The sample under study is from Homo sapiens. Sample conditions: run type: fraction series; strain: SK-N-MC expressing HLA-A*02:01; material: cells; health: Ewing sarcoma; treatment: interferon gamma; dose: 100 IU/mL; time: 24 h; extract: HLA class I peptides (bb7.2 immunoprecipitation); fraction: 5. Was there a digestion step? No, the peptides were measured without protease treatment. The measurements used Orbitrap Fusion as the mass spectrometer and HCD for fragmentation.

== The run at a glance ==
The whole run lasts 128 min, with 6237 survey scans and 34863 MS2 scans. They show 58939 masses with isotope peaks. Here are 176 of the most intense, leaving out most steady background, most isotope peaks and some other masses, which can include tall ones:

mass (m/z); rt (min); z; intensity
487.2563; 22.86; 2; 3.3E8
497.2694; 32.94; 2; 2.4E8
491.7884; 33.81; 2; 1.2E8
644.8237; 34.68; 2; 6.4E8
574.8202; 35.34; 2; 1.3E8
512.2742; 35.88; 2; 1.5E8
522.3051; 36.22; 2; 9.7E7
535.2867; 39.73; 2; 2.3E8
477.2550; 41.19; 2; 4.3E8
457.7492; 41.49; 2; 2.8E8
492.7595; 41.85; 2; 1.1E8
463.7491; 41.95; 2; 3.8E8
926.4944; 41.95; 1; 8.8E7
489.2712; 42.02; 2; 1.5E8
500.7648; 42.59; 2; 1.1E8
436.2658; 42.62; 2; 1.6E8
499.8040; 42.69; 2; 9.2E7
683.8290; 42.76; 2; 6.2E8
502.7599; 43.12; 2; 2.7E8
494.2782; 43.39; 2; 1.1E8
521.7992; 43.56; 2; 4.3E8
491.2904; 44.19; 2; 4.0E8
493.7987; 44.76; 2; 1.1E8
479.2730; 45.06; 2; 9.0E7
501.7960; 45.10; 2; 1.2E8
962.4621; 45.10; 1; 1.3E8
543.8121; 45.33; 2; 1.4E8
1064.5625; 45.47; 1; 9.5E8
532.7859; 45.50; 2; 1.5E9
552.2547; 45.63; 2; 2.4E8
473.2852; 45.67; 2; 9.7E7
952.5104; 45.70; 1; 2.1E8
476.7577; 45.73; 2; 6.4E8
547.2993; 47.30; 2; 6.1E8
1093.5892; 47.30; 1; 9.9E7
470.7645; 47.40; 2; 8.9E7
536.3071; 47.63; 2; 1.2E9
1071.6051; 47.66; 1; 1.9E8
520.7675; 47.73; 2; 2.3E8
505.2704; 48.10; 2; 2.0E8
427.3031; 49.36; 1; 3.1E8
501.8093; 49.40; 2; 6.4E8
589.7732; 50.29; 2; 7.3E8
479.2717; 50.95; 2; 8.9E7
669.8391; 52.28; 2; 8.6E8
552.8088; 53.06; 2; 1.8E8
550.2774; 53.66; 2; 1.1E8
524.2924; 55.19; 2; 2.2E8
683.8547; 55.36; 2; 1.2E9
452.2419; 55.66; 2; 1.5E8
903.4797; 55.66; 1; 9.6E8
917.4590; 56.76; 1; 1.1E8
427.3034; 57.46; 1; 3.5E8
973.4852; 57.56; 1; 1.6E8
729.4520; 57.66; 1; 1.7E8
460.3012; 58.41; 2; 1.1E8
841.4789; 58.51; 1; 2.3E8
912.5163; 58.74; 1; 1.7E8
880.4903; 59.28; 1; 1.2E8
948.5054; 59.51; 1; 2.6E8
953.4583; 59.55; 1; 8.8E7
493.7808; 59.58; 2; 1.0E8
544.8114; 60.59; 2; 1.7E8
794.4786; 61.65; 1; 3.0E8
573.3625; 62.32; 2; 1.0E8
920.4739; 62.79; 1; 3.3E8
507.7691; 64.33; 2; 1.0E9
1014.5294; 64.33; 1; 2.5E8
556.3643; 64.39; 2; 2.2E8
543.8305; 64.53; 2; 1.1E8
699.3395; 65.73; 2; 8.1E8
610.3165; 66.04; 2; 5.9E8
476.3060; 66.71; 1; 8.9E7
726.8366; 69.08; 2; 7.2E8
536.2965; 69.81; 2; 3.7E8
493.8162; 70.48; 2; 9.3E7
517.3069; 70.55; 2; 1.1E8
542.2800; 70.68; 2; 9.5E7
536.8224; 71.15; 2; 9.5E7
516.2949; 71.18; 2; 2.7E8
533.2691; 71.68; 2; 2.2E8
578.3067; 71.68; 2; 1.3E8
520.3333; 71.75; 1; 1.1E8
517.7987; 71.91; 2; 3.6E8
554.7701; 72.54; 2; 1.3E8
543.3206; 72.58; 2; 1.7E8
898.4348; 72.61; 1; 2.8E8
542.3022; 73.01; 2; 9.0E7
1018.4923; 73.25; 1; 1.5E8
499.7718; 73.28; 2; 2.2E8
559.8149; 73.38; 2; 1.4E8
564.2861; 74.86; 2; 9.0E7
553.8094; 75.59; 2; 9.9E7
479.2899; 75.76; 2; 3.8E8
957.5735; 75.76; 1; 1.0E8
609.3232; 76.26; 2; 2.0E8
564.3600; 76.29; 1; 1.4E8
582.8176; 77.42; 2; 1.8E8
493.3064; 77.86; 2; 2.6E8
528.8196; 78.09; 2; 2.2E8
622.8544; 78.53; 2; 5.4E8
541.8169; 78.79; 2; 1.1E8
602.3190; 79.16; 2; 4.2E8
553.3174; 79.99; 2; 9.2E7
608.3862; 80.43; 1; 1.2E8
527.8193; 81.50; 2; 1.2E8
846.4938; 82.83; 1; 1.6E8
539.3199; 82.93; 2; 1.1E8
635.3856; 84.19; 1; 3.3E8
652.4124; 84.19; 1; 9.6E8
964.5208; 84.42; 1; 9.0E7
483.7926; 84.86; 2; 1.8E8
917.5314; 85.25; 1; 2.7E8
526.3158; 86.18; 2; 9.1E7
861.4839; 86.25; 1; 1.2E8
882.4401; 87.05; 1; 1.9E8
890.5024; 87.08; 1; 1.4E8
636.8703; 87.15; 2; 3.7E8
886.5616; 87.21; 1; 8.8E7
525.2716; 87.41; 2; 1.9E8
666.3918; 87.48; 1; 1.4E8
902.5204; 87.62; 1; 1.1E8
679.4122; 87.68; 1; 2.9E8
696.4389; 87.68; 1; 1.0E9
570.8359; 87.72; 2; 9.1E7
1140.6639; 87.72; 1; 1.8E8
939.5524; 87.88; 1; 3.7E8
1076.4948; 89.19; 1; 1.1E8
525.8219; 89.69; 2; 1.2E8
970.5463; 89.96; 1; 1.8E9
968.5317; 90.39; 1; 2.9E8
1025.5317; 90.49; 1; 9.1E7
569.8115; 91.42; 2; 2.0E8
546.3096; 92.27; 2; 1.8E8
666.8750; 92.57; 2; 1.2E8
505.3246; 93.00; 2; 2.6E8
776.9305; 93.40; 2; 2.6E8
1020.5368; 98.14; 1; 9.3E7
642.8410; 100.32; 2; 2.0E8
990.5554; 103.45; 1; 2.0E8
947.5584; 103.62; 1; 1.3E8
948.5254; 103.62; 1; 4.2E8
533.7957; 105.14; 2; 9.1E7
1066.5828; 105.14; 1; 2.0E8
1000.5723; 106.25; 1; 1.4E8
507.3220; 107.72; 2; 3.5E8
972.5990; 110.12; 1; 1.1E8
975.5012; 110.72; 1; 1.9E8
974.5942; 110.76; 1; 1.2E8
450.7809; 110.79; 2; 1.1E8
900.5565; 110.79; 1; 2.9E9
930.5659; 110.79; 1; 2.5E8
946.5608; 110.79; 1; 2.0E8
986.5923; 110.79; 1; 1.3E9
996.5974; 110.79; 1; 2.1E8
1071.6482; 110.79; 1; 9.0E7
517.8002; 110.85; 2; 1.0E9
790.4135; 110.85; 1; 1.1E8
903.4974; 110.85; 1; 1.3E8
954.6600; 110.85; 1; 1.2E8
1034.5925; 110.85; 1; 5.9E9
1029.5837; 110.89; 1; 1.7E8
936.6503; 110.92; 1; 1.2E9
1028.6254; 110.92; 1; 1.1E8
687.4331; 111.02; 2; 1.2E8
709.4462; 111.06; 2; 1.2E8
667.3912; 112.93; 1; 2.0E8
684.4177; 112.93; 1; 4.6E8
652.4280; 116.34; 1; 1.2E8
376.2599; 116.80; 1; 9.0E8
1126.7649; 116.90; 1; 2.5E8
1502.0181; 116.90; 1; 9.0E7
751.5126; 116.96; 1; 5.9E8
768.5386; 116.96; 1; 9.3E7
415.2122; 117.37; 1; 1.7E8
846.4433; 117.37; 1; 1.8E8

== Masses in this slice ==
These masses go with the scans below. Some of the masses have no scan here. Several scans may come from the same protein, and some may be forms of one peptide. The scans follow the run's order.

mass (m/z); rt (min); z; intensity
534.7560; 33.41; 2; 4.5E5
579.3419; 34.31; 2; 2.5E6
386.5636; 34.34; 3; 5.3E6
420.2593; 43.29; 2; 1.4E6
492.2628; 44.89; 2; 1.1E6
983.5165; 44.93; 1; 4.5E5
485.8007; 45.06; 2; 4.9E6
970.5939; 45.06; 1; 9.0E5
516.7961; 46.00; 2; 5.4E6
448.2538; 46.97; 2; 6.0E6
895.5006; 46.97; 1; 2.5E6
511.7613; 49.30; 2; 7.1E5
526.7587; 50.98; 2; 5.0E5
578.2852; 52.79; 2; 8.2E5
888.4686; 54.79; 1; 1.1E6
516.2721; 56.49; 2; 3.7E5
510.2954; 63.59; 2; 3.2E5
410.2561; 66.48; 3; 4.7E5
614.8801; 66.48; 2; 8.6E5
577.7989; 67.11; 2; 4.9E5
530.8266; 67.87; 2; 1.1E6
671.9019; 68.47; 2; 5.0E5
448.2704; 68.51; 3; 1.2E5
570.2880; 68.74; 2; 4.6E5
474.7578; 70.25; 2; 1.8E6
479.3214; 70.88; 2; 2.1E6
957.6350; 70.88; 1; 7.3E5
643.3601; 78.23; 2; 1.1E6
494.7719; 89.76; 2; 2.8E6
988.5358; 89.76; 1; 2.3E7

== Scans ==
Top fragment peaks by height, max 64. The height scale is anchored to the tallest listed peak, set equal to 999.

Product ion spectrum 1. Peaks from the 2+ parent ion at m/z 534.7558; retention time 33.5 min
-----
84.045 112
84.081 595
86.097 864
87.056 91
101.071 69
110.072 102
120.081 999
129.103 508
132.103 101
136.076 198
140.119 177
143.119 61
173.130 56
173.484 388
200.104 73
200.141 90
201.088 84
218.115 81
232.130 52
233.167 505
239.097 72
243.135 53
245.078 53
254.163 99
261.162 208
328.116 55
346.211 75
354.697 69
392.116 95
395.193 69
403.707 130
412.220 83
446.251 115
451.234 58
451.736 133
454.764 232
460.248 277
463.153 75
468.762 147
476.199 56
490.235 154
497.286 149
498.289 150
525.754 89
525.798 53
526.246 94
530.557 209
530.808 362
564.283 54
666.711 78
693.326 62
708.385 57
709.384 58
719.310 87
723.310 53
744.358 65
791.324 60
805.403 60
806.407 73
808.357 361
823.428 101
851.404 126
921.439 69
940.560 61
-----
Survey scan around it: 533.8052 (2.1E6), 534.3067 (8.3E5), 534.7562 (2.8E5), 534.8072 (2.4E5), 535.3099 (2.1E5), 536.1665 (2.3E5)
Best hit: FLDEM[+15.9949]AKQA
Reliability: confident, 99%
Next best: -
Protein: Nck-associated protein 1 (NCKAP1, Q9Y2A7)
Fragment assignments: Imm-E-H2O at 84.05; Imm-K-NH3 at 84.08; Imm-L/I at 86.10; Imm-Q at 101.07; Imm-F at 120.08; y2-H2O at 200.10; y2-NH3 at 201.09; y2 at 218.12; a2 at 233.17; b2 at 261.16; y3 at 346.21; internal-DEM[+15.9949] at 392.12; internal-DEM[+15.9949]A at 463.15; b8++ at 490.24; prec-H2O++ at 525.75; prec-NH3++ at 526.25; y5 at 564.28; y6 at 693.33; b6 at 723.31; y7-CH4SO at 744.36; y7-NH3 at 791.32; y7 at 808.36; b7 at 851.40; y8 at 921.44

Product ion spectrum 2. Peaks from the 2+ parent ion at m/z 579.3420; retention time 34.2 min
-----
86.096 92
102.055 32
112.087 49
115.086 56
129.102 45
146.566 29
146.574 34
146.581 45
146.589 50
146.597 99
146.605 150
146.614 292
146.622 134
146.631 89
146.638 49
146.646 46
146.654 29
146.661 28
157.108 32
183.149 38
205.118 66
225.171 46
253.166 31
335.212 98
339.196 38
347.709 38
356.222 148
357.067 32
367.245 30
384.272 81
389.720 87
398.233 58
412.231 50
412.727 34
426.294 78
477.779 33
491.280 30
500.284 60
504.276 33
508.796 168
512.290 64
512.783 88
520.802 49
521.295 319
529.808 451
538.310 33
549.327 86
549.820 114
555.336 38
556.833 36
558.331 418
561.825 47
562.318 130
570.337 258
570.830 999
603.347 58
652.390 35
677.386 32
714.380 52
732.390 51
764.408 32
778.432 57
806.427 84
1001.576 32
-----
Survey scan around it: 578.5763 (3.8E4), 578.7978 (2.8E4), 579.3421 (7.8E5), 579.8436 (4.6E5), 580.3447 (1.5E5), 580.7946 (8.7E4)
Best hit: RLRERELSV
Reliability: confident, 99%
Next best: -
Protein: Ribonucleoprotein PTB-binding 1 (RAVER1, Q8IY67)
Fragment assignments: Imm-L/I at 86.10; Imm-E at 102.06; Imm-R-NH3 at 112.09; y2 at 205.12; b2-NH3 at 253.17; b5-NH3++ at 347.71; b5++ at 356.22; b6-NH3++ at 412.23; b3 at 426.29; b8-NH3++ at 512.29; b8++ at 520.80; b4-NH3 at 538.31; b4 at 555.34; prec-H2O++ at 570.34; prec-NH3++ at 570.83; y5 at 603.35; y6-H2O at 714.38; y6 at 732.39; y8 at 1001.58

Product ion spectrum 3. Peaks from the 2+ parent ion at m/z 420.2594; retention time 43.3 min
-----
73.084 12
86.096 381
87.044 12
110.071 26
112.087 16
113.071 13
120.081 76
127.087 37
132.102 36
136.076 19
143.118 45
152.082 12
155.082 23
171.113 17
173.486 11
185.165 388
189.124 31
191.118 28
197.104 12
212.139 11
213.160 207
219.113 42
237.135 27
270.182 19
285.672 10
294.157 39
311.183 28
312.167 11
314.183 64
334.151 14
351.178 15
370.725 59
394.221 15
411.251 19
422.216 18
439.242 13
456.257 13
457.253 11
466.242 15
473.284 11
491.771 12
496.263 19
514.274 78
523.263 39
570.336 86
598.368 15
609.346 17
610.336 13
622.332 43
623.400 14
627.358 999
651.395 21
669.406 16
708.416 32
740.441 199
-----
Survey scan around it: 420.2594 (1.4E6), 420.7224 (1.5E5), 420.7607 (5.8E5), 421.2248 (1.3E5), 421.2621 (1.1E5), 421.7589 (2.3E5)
Best hit: VLGPRGAGL
Reliability: confident, 99%
Next best: -
Protein: Cytochrome c1, heme protein, mitochondrial (CYC1, P08574)
Fragment assignments: Imm-L/I at 86.10; Imm-R-NH3 at 112.09; internal-GP-CO at 127.09; y1 at 132.10; internal-GP at 155.08; y2-H2O at 171.11; a2 at 185.17; y2 at 189.12; b2 at 213.16; b3 at 270.18; y6++ at 285.67; internal-GPR at 311.18; y7++ at 314.18; y8++ at 370.73; prec-H2O++ at 411.25; internal-PRGAG at 439.24; y5-NH3 at 456.26; y5 at 473.28; y6 at 570.34; y7-NH3 at 610.34; a7 at 623.40; y7 at 627.36; b7 at 651.40; b8 at 708.42; y8 at 740.44

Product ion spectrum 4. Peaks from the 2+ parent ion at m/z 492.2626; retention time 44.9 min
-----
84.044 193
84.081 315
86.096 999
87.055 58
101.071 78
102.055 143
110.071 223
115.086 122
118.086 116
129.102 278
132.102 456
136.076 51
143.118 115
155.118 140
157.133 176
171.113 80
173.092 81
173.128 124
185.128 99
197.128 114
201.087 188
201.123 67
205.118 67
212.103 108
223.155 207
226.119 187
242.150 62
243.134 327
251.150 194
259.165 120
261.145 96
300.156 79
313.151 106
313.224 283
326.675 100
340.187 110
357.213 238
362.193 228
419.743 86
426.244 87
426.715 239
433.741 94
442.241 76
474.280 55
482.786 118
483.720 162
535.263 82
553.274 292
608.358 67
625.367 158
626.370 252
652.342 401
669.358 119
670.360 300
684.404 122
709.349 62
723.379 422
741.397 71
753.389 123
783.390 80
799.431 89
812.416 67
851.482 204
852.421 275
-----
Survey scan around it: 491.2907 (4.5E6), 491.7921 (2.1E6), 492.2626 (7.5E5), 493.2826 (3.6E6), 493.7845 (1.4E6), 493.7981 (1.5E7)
Best hit: HISSQVAEL
Reliability: probable, 95%
Next best: -
Protein: Nck-associated protein 1 (NCKAP1, Q9Y2A7)
Fragment assignments: Imm-E-H2O at 84.04; Imm-L/I at 86.10; Imm-Q at 101.07; Imm-E at 102.06; Imm-H at 110.07; y1 at 132.10; internal-VA-CO at 143.12; internal-VA at 171.11; internal-AE-CO at 173.09; internal-IS-CO at 173.13; internal-AE at 201.09; internal-IS at 201.12; a2 at 223.16; y2-H2O at 243.13; b2 at 251.15; y2 at 261.15; internal-VAE at 300.16; b6++ at 326.68; b7++ at 362.19; b8++ at 426.72; b5-H2O at 535.26; b5 at 553.27; b6 at 652.34; b7 at 723.38; b8 at 852.42
Probably mixed in: KIAPNTPQL (2+, m/z 491.29): b3 at 313.22; y3 at 357.21; b6 at 625.37; y6 at 669.36

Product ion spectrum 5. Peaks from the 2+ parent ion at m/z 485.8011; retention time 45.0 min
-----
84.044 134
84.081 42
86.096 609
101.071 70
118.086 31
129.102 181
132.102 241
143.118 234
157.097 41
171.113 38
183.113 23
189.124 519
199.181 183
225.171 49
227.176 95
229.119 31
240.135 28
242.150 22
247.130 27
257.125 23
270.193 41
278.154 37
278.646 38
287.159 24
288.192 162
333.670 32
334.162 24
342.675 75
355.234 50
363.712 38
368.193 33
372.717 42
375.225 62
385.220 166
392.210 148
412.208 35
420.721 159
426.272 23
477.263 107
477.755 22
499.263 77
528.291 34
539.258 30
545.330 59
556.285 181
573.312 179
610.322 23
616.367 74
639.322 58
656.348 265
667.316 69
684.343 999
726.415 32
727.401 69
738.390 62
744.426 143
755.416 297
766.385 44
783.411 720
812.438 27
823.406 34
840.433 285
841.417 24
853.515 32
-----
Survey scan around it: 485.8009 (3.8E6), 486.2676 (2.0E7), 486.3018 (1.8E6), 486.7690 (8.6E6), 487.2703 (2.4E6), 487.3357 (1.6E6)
Best hit: IIQAGIKEV
Reliability: confident, 99%
Next best: -
Protein: Deoxycytidylate deaminase (DCTD, P32321)
Fragment assignments: Imm-E-H2O at 84.04; Imm-K-NH3 at 84.08; Imm-L/I at 86.10; Imm-Q at 101.07; y1 at 118.09; a2 at 199.18; b2 at 227.18; y2-H2O at 229.12; internal-AGI at 242.15; y2 at 247.13; internal-QAG at 257.13; b3 at 355.23; y7-H2O++ at 363.71; y7++ at 372.72; y3 at 375.23; b4 at 426.27; y5 at 545.33; y6 at 616.37; y7-H2O at 726.42; y7-NH3 at 727.40; y7 at 744.43; b8 at 853.52
Probably mixed in: RLDNGQVGL (2+, m/z 486.27): y1 at 132.10; y2 at 189.12; b2 at 270.19; y3 at 288.19; b3 at 385.22; b4 at 499.26; b5 at 556.29; b6 at 684.34; b7 at 783.41; b8 at 840.43

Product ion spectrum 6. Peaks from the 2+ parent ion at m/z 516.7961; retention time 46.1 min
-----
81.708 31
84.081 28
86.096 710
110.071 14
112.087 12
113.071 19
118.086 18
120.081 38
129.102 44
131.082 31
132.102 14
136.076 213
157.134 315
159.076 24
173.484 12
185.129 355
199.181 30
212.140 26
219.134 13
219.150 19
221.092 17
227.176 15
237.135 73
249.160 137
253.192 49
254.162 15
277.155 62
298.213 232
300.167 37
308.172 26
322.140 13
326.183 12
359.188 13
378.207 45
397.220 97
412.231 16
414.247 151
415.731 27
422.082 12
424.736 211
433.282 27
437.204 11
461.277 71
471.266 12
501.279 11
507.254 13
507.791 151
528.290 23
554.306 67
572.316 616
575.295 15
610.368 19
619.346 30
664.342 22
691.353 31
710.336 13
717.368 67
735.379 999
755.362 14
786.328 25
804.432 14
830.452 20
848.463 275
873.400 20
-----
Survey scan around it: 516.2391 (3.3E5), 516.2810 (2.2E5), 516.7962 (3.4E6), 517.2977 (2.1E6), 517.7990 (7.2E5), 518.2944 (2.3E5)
Best hit: ALIYGTPRAA
Reliability: probable, 90%
Next best: -
Protein: cAMP-dependent protein kinase type I-alpha regulatory subunit (PRKAR1A, P10644) (or a close relative)
Fragment assignments: Imm-L/I at 86.10; Imm-R-NH3 at 112.09; internal-GT-CO at 131.08; Imm-Y at 136.08; a2 at 157.13; internal-GT at 159.08; b2 at 185.13; internal-LI-CO at 199.18; internal-YG at 221.09; internal-LI at 227.18; internal-IY-CO at 249.16; internal-PR at 254.16; internal-IY at 277.16; b3 at 298.21; y3-NH3 at 300.17; internal-YGT at 322.14; y7-H2O++ at 359.19; y4-NH3 at 397.22; internal-GTPR at 412.23; y4 at 414.25; y8-H2O++ at 415.73; y8++ at 424.74; a4 at 433.28; b4 at 461.28; prec-H2O++ at 507.79; y6-H2O at 554.31; y6 at 572.32; b6 at 619.35; y7-H2O at 717.37; y7 at 735.38; y8-H2O at 830.45; y8 at 848.46

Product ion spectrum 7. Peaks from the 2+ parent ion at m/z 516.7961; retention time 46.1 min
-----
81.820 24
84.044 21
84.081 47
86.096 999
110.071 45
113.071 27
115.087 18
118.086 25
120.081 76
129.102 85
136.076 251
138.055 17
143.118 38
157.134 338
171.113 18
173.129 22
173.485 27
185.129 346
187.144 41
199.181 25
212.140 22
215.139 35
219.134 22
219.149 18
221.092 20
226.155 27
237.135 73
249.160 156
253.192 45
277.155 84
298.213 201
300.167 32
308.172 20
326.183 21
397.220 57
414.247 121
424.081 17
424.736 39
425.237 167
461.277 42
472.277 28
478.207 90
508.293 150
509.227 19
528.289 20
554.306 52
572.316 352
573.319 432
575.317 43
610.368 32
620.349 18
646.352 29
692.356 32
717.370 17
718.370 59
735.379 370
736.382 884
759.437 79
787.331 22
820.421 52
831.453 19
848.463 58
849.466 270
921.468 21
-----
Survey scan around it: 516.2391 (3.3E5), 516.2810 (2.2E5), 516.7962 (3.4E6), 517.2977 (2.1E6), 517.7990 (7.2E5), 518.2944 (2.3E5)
Same precursor as scan 6 and at about the same time. The peaks in common include that scan's b2, b3, b4, y4, y6, y7, y8 and y8++.
Best hit: ALIYGTPRAA
Reliability: confident, 99%
Next best: -
Protein: cAMP-dependent protein kinase type I-alpha regulatory subunit (PRKAR1A, P10644) (or a close relative)
Fragment assignments: Imm-L/I at 86.10; Imm-Y at 136.08; a2 at 157.13; b2 at 185.13; internal-YG at 221.09; internal-IY-CO at 249.16; internal-IY at 277.16; b3 at 298.21; y3-NH3 at 300.17; y4-NH3 at 397.22; y4 at 414.25; y8++ at 424.74; b4 at 461.28; b9++ at 472.28; y6-H2O at 554.31; y6 at 572.32; y7-H2O at 717.37; y7 at 735.38; y8 at 848.46

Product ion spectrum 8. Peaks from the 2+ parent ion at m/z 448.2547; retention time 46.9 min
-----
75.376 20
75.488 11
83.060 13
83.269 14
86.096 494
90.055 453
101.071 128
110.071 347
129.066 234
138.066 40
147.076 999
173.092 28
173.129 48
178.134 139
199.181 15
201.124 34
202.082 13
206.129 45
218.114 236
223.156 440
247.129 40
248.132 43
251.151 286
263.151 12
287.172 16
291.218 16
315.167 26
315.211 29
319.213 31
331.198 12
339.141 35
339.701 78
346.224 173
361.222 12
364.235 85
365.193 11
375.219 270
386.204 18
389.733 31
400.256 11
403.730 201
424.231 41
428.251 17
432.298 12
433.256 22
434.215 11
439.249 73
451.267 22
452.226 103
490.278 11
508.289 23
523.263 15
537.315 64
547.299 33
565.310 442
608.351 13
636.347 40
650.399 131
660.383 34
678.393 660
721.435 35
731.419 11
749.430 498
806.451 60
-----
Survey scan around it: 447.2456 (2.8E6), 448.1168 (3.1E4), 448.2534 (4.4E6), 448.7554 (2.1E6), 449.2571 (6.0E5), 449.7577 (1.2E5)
Best hit: HIISGGLAGA
Reliability: confident, 99%
Next best: -
Protein: Mitoferrin-1 (SLC25A37, Q9NYZ2)
Fragment assignments: Imm-L/I at 86.10; y1 at 90.06; Imm-H at 110.07; y2-H2O at 129.07; y2 at 147.08; internal-IS-CO at 173.13; internal-IS at 201.12; internal-SGG at 202.08; y3 at 218.11; a2 at 223.16; b2 at 251.15; internal-ISGG at 315.17; y4 at 331.20; b7++ at 339.70; b3-H2O at 346.22; b3 at 364.24; b8++ at 375.22; b9++ at 403.73; b4-H2O at 433.26; prec-H2O++ at 439.25; b4 at 451.27; b5-H2O at 490.28; b5 at 508.29; a6 at 537.32; b6-H2O at 547.30; b6 at 565.31; a7 at 650.40; b7-H2O at 660.38; b7 at 678.39; a8 at 721.44; b8-H2O at 731.42; b8 at 749.43; b9 at 806.45

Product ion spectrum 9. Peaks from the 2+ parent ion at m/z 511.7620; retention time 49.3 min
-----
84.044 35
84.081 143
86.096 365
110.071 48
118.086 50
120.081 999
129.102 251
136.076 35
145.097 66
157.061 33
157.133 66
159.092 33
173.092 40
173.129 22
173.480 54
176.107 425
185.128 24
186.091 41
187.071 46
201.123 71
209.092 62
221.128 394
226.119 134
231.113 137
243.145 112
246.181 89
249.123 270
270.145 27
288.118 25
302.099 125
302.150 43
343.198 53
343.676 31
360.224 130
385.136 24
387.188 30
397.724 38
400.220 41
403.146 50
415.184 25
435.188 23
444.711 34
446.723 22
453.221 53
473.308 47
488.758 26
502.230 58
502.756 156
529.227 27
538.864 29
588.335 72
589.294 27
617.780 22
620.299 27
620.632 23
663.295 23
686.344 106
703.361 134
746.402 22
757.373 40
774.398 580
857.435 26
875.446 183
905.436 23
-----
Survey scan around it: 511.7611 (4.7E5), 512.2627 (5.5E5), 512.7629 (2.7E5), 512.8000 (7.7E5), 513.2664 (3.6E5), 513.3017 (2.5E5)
Best hit: FTADDINKV
Reliability: confident, 99%
Next best: -
Protein: Heat shock 70 kDa protein 14 (HSPA14, Q0VDF9)
Fragment assignments: Imm-K-NH3 at 84.08; Imm-L/I at 86.10; y1 at 118.09; Imm-F at 120.08; internal-TA-CO at 145.10; internal-TA at 173.09; internal-AD at 187.07; a2 at 221.13; b2-H2O at 231.11; internal-NK at 243.15; y2 at 246.18; b2 at 249.12; internal-TAD at 288.12; internal-ADD at 302.10; b3-H2O at 302.15; y3-NH3 at 343.20; y3 at 360.22; internal-TADD at 403.15; internal-ADDI at 415.18; b4 at 435.19; b8-NH3++ at 444.71; b8++ at 453.22; y4 at 473.31; prec-H2O++ at 502.76; y5 at 588.34; b6 at 663.30; y6 at 703.36; y7-NH3 at 757.37; y7 at 774.40; y8-H2O at 857.44; y8 at 875.45; b8 at 905.44

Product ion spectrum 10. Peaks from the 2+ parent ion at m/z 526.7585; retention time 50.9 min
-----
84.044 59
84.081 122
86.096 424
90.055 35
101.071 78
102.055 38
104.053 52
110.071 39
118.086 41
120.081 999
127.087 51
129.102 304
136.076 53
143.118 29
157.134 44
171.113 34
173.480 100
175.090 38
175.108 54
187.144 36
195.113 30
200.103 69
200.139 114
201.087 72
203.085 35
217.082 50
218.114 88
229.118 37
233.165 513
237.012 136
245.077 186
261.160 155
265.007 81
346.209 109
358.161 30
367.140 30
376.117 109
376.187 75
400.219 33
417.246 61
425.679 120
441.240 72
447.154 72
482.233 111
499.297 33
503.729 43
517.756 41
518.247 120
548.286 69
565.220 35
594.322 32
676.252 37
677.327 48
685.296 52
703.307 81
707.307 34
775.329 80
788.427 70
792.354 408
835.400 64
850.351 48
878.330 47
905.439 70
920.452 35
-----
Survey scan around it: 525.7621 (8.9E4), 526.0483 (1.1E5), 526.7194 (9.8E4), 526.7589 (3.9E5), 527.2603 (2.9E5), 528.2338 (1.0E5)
Compared with scan 1, the neutral mass is about 15.99 Da lighter. The peaks in common include scan 1's b2, y2 and y3. Shifted by that mass, divided by the ion's charge: scan 1's b6 to 707.31, b7 to 835.40, b8++ to 482.23, y5 to 548.29, y6 to 677.33.
Best hit: FLDEMAKQA
Reliability: confident, 99%
Next best: -
Protein: Nck-associated protein 1 (NCKAP1, Q9Y2A7)
Fragment assignments: Imm-E-H2O at 84.04; Imm-K-NH3 at 84.08; Imm-L/I at 86.10; y1 at 90.06; Imm-Q at 101.07; Imm-E at 102.06; Imm-M at 104.05; Imm-F at 120.08; internal-MA-CO at 175.09; y2-H2O at 200.10; internal-AK at 200.14; y2-NH3 at 201.09; internal-MA at 203.09; internal-DE-CO at 217.08; y2 at 218.11; internal-LD at 229.12; a2 at 233.17; internal-DE at 245.08; b2 at 261.16; y3 at 346.21; internal-LDE at 358.16; internal-DEM at 376.12; b3 at 376.19; y4-NH3 at 400.22; y4 at 417.25; internal-DEMA at 447.15; b8++ at 482.23; prec-H2O++ at 517.76; prec-NH3++ at 518.25; y5 at 548.29; y6 at 677.33; b6 at 707.31; y7-NH3 at 775.33; y7 at 792.35; b7 at 835.40; y8 at 905.44

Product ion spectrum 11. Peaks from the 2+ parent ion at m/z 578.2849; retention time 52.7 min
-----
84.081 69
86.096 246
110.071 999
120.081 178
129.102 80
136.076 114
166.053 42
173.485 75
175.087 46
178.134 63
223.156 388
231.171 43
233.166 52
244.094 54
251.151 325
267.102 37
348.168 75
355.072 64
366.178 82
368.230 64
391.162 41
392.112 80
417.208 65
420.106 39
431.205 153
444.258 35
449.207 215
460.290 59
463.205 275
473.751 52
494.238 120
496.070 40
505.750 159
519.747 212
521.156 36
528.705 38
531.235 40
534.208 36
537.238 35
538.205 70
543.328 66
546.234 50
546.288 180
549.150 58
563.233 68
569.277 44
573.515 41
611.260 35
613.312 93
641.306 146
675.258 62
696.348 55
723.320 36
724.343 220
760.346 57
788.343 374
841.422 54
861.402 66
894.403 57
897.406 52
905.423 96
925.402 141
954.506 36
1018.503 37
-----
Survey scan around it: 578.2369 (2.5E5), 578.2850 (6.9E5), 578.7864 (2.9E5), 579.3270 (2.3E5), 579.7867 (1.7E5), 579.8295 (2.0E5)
Best hit: HLDQFM[+15.9949]HIV
Reliability: confident, 99%
Next best: -
Protein: Bridge-like lipid transfer protein family member 1 (BLTP1, Q2LD37)
Fragment assignments: Imm-L/I at 86.10; Imm-H at 110.07; Imm-F at 120.08; a2 at 223.16; y2 at 231.17; internal-DQ at 244.09; b2 at 251.15; b3-H2O at 348.17; b3 at 366.18; y3 at 368.23; internal-DQF at 391.16; b7++ at 463.21; b4 at 494.24; b8++ at 519.75; prec-CH4SO++ at 546.29; prec-H2O++ at 569.28; a5 at 613.31; b5 at 641.31; b6-CH4SO at 724.34; a6 at 760.35; b6 at 788.34; y7-CH4SO at 841.42; b7-CH4SO at 861.40; a7 at 897.41; y7 at 905.42; b7 at 925.40; y8-CH4SO at 954.51; y8 at 1018.50

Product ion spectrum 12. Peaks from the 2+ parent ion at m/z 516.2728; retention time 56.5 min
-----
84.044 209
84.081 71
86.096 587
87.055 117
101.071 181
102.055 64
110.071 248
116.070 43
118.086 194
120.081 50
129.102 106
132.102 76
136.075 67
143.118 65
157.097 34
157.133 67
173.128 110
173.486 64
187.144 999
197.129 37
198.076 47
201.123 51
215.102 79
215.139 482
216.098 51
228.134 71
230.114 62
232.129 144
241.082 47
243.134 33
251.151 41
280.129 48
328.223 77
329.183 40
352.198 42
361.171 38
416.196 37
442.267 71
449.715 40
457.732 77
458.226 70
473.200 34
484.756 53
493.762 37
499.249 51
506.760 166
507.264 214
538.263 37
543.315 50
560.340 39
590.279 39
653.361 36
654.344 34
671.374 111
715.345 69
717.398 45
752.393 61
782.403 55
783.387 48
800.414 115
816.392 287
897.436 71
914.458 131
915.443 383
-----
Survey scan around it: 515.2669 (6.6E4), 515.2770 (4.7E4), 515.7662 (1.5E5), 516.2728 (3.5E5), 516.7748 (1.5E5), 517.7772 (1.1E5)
Best hit: TLLNTQENV
Reliability: confident, 98%
Next best: -
Protein: Mitoferrin-1 (SLC25A37, Q9NYZ2)
Fragment assignments: Imm-E-H2O at 84.04; Imm-L/I at 86.10; Imm-N at 87.06; Imm-Q at 101.07; Imm-E at 102.06; y1 at 118.09; a2 at 187.14; b2-H2O at 197.13; y2-NH3 at 215.10; b2 at 215.14; internal-NT at 216.10; internal-LN at 228.13; internal-TQ at 230.11; y2 at 232.13; b3 at 328.22; internal-LNT at 329.18; y3 at 361.17; b4 at 442.27; internal-NTQE at 473.20; prec-H2O++ at 507.26; b5 at 543.32; y5 at 590.28; b6-H2O at 653.36; b6-NH3 at 654.34; b6 at 671.37; b7-H2O at 782.40; b7-NH3 at 783.39; b7 at 800.41; b8-NH3 at 897.44; b8 at 914.46
Probably mixed in: TLTGELHM[+15.9949]I (2+, m/z 515.77): y1 at 132.10; y3 at 416.20; y6 at 715.35; b7 at 752.39; y7 at 816.39

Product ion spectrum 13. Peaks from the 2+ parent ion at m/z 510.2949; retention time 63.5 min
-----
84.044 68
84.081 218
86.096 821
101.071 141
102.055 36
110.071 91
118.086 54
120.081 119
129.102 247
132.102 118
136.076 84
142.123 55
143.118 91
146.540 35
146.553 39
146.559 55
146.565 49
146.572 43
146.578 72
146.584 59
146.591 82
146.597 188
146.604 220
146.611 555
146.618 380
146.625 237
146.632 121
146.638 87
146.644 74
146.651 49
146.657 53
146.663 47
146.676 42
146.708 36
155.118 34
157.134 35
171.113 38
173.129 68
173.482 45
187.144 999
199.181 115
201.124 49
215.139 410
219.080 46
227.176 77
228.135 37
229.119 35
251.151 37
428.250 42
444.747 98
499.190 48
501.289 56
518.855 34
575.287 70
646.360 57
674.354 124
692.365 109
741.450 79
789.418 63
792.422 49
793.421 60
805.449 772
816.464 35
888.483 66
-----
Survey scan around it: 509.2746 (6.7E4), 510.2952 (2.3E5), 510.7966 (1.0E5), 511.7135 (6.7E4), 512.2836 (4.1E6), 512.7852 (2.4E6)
Best hit: TILDKAM[+15.9949]VL
Reliability: likely, 65%
Next best: something unlisted (unlikely, 35%)
Protein: Cullin-3 (CUL3, Q13618), if the peptide is right
Fragment assignments: Imm-K-NH3 at 84.08; Imm-L/I at 86.10; y1 at 132.10; a2 at 187.14; internal-IL-CO at 199.18; internal-LD-CO at 201.12; b2 at 215.14; internal-AM[+15.9949] at 219.08; internal-IL at 227.18; internal-LD at 229.12; internal-LDKA at 428.25; b8++ at 444.75; prec-H2O++ at 501.29; y6-H2O at 674.35; y6 at 692.37; y7-CH4SO at 741.45; b7 at 789.42; y7 at 805.45; b8 at 888.48

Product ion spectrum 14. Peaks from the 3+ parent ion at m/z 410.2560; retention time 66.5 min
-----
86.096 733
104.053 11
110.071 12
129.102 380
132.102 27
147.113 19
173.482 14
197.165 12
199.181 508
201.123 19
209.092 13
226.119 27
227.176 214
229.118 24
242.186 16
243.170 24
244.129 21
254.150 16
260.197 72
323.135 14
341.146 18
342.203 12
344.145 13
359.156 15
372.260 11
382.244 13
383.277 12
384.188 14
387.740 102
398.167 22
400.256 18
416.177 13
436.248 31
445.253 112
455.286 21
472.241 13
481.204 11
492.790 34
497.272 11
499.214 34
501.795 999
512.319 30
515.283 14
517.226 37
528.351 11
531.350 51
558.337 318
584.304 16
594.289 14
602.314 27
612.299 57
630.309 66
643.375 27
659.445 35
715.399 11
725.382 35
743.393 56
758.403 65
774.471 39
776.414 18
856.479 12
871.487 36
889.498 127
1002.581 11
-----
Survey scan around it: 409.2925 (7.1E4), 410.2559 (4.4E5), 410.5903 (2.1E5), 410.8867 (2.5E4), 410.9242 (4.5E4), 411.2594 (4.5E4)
Best hit: LLIDDKGTIKL
Reliability: confident, 99%
Next best: -
Protein: Cyclin-dependent kinase 1 (CDK1, P06493)
Fragment assignments: Imm-L/I at 86.10; y1 at 132.10; a2 at 199.18; internal-ID-CO at 201.12; b2 at 227.18; internal-ID at 229.12; y2-H2O at 242.19; y2-NH3 at 243.17; internal-DK at 244.13; y2 at 260.20; internal-LID at 342.20; internal-IDD at 344.15; internal-DDK at 359.16; y7++ at 387.74; internal-KGTI at 400.26; internal-DDKG at 416.18; y8-H2O++ at 436.25; y8++ at 445.25; b4 at 455.29; internal-IDDK at 472.24; y9-H2O++ at 492.79; y9++ at 501.80; y5 at 531.35; y10++ at 558.34; y6 at 659.45; y7 at 774.47; b8 at 856.48; y8-H2O at 871.49; y8 at 889.50; y9 at 1002.58

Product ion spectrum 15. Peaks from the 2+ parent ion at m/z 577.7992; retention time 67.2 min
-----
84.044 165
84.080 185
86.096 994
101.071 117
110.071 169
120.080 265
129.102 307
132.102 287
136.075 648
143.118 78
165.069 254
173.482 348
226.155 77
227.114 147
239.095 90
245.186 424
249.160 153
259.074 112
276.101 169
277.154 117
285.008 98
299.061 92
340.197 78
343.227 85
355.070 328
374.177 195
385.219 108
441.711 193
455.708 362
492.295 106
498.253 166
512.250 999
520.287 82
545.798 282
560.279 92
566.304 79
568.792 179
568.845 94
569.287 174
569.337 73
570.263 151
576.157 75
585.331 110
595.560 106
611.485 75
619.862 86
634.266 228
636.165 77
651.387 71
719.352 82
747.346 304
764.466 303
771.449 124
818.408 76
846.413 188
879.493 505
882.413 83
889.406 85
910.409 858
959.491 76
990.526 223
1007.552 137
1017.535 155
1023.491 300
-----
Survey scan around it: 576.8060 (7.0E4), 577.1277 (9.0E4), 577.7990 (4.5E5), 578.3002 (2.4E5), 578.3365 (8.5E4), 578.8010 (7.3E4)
Best hit: M[+15.9949]QDSRLYLI
Reliability: confident, 99%
Next best: -
Protein: Cyclin-dependent kinase 1 (CDK1, P06493)
Fragment assignments: Imm-Q-NH3 at 84.04; Imm-L/I at 86.10; Imm-Q at 101.07; y1 at 132.10; Imm-Y at 136.08; y2 at 245.19; internal-LY-CO at 249.16; b2-NH3 at 259.07; b2 at 276.10; internal-LY at 277.15; b6++ at 374.18; b7++ at 455.71; b8++ at 512.25; internal-SRLY at 520.29; prec-CH4SO++ at 545.80; prec-H2O++ at 568.79; prec-NH3++ at 569.29; b5-CH4SO at 570.26; b5 at 634.27; a6 at 719.35; b6 at 747.35; y6 at 764.47; b7-CH4SO at 846.41; y7 at 879.49; a7 at 882.41; b7 at 910.41; b8-CH4SO at 959.49; y8-NH3 at 990.53; y8 at 1007.55; b8 at 1023.49

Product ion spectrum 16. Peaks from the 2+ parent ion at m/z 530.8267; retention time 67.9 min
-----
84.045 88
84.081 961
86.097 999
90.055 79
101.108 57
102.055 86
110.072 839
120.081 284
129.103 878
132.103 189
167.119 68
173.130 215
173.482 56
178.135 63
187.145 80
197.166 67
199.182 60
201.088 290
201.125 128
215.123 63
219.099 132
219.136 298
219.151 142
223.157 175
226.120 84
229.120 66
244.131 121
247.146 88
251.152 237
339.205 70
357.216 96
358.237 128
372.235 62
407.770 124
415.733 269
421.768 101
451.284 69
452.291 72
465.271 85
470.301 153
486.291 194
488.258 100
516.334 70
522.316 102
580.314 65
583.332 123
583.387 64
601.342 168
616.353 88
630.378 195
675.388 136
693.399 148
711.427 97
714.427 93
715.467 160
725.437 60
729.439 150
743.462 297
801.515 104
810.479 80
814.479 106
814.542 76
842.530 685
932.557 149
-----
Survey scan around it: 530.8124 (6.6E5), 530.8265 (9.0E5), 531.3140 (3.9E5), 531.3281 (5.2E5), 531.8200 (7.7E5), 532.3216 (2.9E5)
Best hit: KMLDKIISI
Reliability: confident, 99%
Next best: -
Protein: Transmembrane protein 245 (TMEM245, Q9H330)
Fragment assignments: Imm-K-NH3 at 84.08; Imm-L/I at 86.10; a1 at 101.11; y1 at 132.10; y2-H2O at 201.13; y2 at 219.14; internal-LDK at 357.22; b7++ at 421.77; internal-LDKI at 470.30; b4 at 488.26; prec-NH3++ at 522.32; b5 at 616.35; b6-H2O at 711.43; b6 at 729.44; y7 at 801.52; b7 at 842.53; y8 at 932.56

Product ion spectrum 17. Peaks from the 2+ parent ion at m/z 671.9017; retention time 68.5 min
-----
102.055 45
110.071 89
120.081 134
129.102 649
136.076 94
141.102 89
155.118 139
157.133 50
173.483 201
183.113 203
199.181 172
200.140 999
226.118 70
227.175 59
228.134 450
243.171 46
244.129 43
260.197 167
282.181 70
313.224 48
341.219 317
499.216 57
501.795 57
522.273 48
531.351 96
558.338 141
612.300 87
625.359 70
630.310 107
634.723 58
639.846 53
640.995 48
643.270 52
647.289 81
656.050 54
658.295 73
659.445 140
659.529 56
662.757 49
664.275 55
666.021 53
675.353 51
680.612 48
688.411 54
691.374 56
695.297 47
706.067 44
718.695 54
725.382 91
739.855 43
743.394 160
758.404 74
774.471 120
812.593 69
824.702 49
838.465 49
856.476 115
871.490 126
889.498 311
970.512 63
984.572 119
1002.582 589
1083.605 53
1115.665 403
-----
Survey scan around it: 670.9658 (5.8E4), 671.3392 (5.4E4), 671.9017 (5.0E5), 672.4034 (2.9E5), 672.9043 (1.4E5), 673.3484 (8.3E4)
Compared with scan 14, this peptide measures about 114.04 Da heavier. The peaks in common include that scan's y2, y5, y6, y7, y8, y9, y9++ and y10++. Moved by the same mass: that scan's b2 to 341.22 (b3 here), b8 to 970.51 (b9 here).
Best hit: NLLIDDKGTIKL
Reliability: confident, 99%
Next best: -
Protein: Cyclin-dependent kinase 1 (CDK1, P06493)
Fragment assignments: internal-LL-CO at 199.18; a2 at 200.14; internal-LL at 227.18; b2 at 228.13; y2-NH3 at 243.17; internal-DK at 244.13; y2 at 260.20; a3 at 313.22; b3 at 341.22; y9++ at 501.80; y5 at 531.35; y10++ at 558.34; y6 at 659.45; y7 at 774.47; y8-H2O at 871.49; y8 at 889.50; b9 at 970.51; y9-H2O at 984.57; y9 at 1002.58; b10 at 1083.61; y10 at 1115.67

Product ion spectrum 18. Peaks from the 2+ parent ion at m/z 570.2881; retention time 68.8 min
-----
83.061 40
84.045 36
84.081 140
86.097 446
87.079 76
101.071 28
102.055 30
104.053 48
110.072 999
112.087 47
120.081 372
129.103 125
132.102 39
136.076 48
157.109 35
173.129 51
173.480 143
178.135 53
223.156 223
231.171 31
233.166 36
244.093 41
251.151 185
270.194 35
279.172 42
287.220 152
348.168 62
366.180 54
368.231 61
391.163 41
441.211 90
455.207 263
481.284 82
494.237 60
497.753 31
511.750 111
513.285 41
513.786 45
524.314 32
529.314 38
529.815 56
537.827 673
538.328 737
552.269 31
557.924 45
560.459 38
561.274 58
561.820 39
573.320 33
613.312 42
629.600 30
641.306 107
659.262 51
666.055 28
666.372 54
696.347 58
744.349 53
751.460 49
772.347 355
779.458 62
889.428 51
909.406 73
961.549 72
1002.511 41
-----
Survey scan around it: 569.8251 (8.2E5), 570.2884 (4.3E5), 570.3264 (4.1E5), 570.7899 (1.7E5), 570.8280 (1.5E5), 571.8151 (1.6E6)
Relative to scan 11, the neutral mass is about 15.99 Da lighter. The peaks in common include that scan's b2, b3, b4, b5, y2 and y3. Moved by the same mass, divided by the ion's charge: that scan's b6 to 772.35, b7 to 909.41, b7++ to 455.21, b8++ to 511.75, y7 to 889.43.
Best hit: HLDQFMHIV
Reliability: confident, 99%
Next best: -
Protein: Bridge-like lipid transfer protein family member 1 (BLTP1, Q2LD37)
Fragment assignments: Imm-Q-NH3 at 84.05; Imm-L/I at 86.10; Imm-Q at 101.07; Imm-M at 104.05; Imm-H at 110.07; Imm-F at 120.08; a2 at 223.16; y2 at 231.17; internal-DQ at 244.09; b2 at 251.15; b3-H2O at 348.17; b3 at 366.18; y3 at 368.23; internal-DQF at 391.16; b7++ at 455.21; b4 at 494.24; b8++ at 511.75; a5 at 613.31; b5 at 641.31; a6 at 744.35; b6 at 772.35; y7 at 889.43; b7 at 909.41; y8 at 1002.51

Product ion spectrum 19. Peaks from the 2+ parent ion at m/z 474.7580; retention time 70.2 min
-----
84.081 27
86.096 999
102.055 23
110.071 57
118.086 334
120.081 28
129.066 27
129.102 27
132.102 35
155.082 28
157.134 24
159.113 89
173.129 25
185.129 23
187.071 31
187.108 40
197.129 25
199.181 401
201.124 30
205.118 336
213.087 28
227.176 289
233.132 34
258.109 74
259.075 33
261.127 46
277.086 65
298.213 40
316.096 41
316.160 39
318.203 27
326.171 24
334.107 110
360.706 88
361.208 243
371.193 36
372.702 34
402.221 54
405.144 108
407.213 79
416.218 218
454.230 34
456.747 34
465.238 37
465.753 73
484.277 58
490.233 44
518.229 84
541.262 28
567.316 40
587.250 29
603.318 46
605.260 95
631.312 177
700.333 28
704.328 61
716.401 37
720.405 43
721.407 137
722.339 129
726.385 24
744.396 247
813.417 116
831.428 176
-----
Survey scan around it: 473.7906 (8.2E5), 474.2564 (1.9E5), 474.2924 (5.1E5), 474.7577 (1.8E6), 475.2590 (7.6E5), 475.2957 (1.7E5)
Best hit: ILAGEM[+15.9949]LSV
Reliability: confident, 99%
Next best: -
Protein: T-complex protein 1 subunit gamma (CCT3, P49368)
Fragment assignments: Imm-L/I at 86.10; Imm-E at 102.06; y1 at 118.09; internal-AG at 129.07; internal-LA-CO at 157.13; internal-LS-CO at 173.13; internal-LA at 185.13; internal-GE at 187.07; y2-H2O at 187.11; a2 at 199.18; internal-LS at 201.12; y2 at 205.12; b2 at 227.18; internal-M[+15.9949]L-CO at 233.13; internal-AGE at 258.11; internal-EM[+15.9949]-H2O at 259.08; internal-M[+15.9949]L at 261.13; internal-EM[+15.9949] at 277.09; b3 at 298.21; internal-GEM[+15.9949]-H2O at 316.10; y3 at 318.20; internal-GEM[+15.9949] at 334.11; internal-LAGE at 371.19; internal-AGEM[+15.9949] at 405.14; y4 at 465.24; prec-H2O++ at 465.75; b5 at 484.28; b6-CH4SO at 567.32; a6 at 603.32; b6 at 631.31; y7-H2O at 704.33; a7 at 716.40; y7 at 722.34; b7-H2O at 726.39; b7 at 744.40; b8-H2O at 813.42; b8 at 831.43

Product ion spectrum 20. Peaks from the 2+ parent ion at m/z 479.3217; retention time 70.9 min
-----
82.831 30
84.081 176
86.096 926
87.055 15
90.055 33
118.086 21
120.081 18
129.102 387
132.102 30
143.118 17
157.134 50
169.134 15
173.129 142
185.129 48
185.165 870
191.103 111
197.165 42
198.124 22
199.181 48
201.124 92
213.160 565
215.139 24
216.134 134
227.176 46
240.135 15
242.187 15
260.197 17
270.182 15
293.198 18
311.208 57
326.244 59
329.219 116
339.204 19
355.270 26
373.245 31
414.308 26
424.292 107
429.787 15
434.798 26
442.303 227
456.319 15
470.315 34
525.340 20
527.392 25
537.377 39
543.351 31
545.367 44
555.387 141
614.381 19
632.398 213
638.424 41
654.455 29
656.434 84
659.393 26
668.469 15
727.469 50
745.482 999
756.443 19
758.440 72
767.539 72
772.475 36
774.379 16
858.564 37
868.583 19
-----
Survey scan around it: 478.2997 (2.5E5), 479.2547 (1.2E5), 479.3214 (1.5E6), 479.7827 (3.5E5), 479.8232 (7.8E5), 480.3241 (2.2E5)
Best hit: VILSKILTA
Reliability: confident, 99%
Next best: -
Protein: Rapamycin-insensitive companion of mTOR (RICTOR, Q6R327)
Fragment assignments: Imm-K-NH3 at 84.08; Imm-L/I at 86.10; y1 at 90.06; internal-LS-CO at 173.13; a2 at 185.17; y2 at 191.10; internal-SK-H2O at 198.12; internal-IL-CO at 199.18; internal-LS at 201.12; b2 at 213.16; internal-LT at 215.14; internal-SK at 216.13; internal-IL at 227.18; internal-KI at 242.19; internal-LSK-H2O at 311.21; b3 at 326.24; internal-LSK at 329.22; internal-KIL at 355.27; y7++ at 373.25; y8++ at 429.79; b8++ at 434.80; internal-ILSK at 442.30; internal-KILT at 456.32; prec-H2O++ at 470.32; y5 at 545.37; y6 at 632.40; b6 at 654.46; y7-H2O at 727.47; y7 at 745.48; b7 at 767.54; y8 at 858.56; b8 at 868.58

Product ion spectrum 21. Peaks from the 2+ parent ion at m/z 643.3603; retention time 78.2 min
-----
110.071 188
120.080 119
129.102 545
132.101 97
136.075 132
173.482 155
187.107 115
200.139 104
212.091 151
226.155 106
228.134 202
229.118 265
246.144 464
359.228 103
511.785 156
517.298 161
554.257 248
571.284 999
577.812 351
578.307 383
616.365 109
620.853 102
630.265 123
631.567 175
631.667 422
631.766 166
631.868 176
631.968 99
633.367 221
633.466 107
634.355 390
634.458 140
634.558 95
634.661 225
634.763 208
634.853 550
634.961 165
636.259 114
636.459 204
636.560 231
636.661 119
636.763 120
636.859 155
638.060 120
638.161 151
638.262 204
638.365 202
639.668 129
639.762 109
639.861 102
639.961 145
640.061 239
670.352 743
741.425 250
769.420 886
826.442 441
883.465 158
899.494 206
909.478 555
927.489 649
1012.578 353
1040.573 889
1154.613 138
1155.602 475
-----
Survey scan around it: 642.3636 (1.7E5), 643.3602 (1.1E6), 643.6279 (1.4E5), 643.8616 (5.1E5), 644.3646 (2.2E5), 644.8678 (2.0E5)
Best hit: RLGEDVVGTLNL
Reliability: confident, 99%
Next best: -
Protein: RAB6A-GEF complex partner protein 2 (RGP1, Q92546)
Fragment assignments: y1 at 132.10; y2-H2O at 228.13; y2-NH3 at 229.12; y2 at 246.14; y3 at 359.23; b10-H2O++ at 511.79; y5 at 517.30; b5-NH3 at 554.26; b5 at 571.28; b11++ at 577.81; y6 at 616.37; prec-H2O++ at 634.36; b6 at 670.35; a7 at 741.43; b7 at 769.42; b8 at 826.44; a9 at 899.49; b9-H2O at 909.48; b9 at 927.49; a10 at 1012.58; b10 at 1040.57; b11 at 1154.61

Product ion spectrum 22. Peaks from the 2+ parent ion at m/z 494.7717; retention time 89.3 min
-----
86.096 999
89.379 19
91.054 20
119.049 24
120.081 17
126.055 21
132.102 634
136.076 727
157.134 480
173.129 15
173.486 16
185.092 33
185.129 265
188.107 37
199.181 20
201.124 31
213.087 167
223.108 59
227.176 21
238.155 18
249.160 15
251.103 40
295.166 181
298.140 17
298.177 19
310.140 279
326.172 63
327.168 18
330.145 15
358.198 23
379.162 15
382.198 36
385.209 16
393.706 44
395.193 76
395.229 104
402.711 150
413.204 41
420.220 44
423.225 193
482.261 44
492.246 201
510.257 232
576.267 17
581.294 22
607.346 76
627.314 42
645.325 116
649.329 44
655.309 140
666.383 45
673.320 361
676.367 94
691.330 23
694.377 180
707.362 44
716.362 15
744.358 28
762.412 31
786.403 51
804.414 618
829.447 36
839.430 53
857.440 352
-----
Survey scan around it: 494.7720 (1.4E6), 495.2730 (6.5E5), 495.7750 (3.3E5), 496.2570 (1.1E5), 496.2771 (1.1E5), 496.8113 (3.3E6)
Best hit: ALPPDLSYI
Reliability: probable, 90%
Next best: -
Protein: Cytochrome c1, heme protein, mitochondrial (CYC1, P08574)
Fragment assignments: Imm-L/I at 86.10; y1 at 132.10; Imm-Y at 136.08; a2 at 157.13; internal-LS-CO at 173.13; internal-PD-CO at 185.09; b2 at 185.13; internal-LS at 201.12; internal-PD at 213.09; internal-SY-CO at 223.11; internal-SY at 251.10; y2 at 295.17; internal-PPD at 310.14; internal-PDL at 326.17; y3 at 382.20; internal-PDLS at 413.20; internal-LPPD at 423.23; internal-PPDLS at 510.26; internal-PDLSY at 576.27; b6 at 607.35; a7 at 666.38; internal-PPDLSY at 673.32; b7-H2O at 676.37; b7 at 694.38; y6 at 707.36; y7-H2O at 786.40; y7 at 804.41; a8 at 829.45; b8-H2O at 839.43; b8 at 857.44

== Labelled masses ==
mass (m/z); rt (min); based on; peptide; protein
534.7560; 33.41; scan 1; FLDEM[+15.9949]AKQA; NCKAP1
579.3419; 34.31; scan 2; RLRERELSV; RAVER1
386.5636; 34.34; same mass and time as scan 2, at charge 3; RLRERELSV; RAVER1
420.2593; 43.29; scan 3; VLGPRGAGL; CYC1
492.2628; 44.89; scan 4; HISSQVAEL; NCKAP1
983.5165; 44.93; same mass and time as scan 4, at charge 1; HISSQVAEL; NCKAP1
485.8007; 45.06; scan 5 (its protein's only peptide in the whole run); IIQAGIKEV; DCTD (rests on one peptide)
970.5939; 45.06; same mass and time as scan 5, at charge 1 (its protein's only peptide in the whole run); IIQAGIKEV; DCTD (rests on one peptide)
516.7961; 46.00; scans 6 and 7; ALIYGTPRAA; PRKAR1A (or a close relative)
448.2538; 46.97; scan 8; HIISGGLAGA; SLC25A37
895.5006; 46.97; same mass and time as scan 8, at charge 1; HIISGGLAGA; SLC25A37
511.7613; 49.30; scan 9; FTADDINKV; HSPA14
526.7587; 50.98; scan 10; FLDEMAKQA; NCKAP1
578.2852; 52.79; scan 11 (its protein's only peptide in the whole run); HLDQFM[+15.9949]HIV; BLTP1 (rests on one peptide)
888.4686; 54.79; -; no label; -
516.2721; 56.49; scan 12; TLLNTQENV; SLC25A37
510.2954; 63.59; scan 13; TILDKAM[+15.9949]VL (uncertain); CUL3, if the peptide is right
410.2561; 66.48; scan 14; LLIDDKGTIKL; CDK1
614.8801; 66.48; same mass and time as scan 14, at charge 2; LLIDDKGTIKL; CDK1
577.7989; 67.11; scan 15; M[+15.9949]QDSRLYLI; CDK1
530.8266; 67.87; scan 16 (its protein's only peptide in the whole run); KMLDKIISI; TMEM245 (rests on one peptide)
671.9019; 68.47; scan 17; NLLIDDKGTIKL; CDK1
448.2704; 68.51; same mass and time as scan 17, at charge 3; NLLIDDKGTIKL; CDK1
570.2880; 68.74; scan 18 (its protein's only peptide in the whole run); HLDQFMHIV; BLTP1 (rests on one peptide)
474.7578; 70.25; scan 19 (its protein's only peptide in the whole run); ILAGEM[+15.9949]LSV; CCT3 (rests on one peptide)
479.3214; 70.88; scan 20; VILSKILTA; RICTOR
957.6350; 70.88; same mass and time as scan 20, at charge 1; VILSKILTA; RICTOR
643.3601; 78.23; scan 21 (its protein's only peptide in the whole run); RLGEDVVGTLNL; RGP1 (rests on one peptide)
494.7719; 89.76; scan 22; ALPPDLSYI; CYC1
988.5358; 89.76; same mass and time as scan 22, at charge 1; ALPPDLSYI; CYC1

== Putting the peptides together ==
- Scans 1, 4 and 10: 2 peptides of Nck-associated protein 1 (NCKAP1, Q9Y2A7). These scans cover residues 602-610 and 858-866 of its 1128 residues.
- Scans 3 and 22: 2 peptides of Cytochrome c1, heme protein, mitochondrial (CYC1, P08574). These scans cover residues 12-20 and 192-200 of its 325 residues.
- Scans 8 and 12: 2 peptides of Mitoferrin-1 (SLC25A37, Q9NYZ2). These scans cover residues 237-246 and 260-268 of its 338 residues.
- Scans 14, 15 and 17: 3 peptides of Cyclin-dependent kinase 1 (CDK1, P06493). These scans cover residues 71-79 and 133-144 of its 297 residues.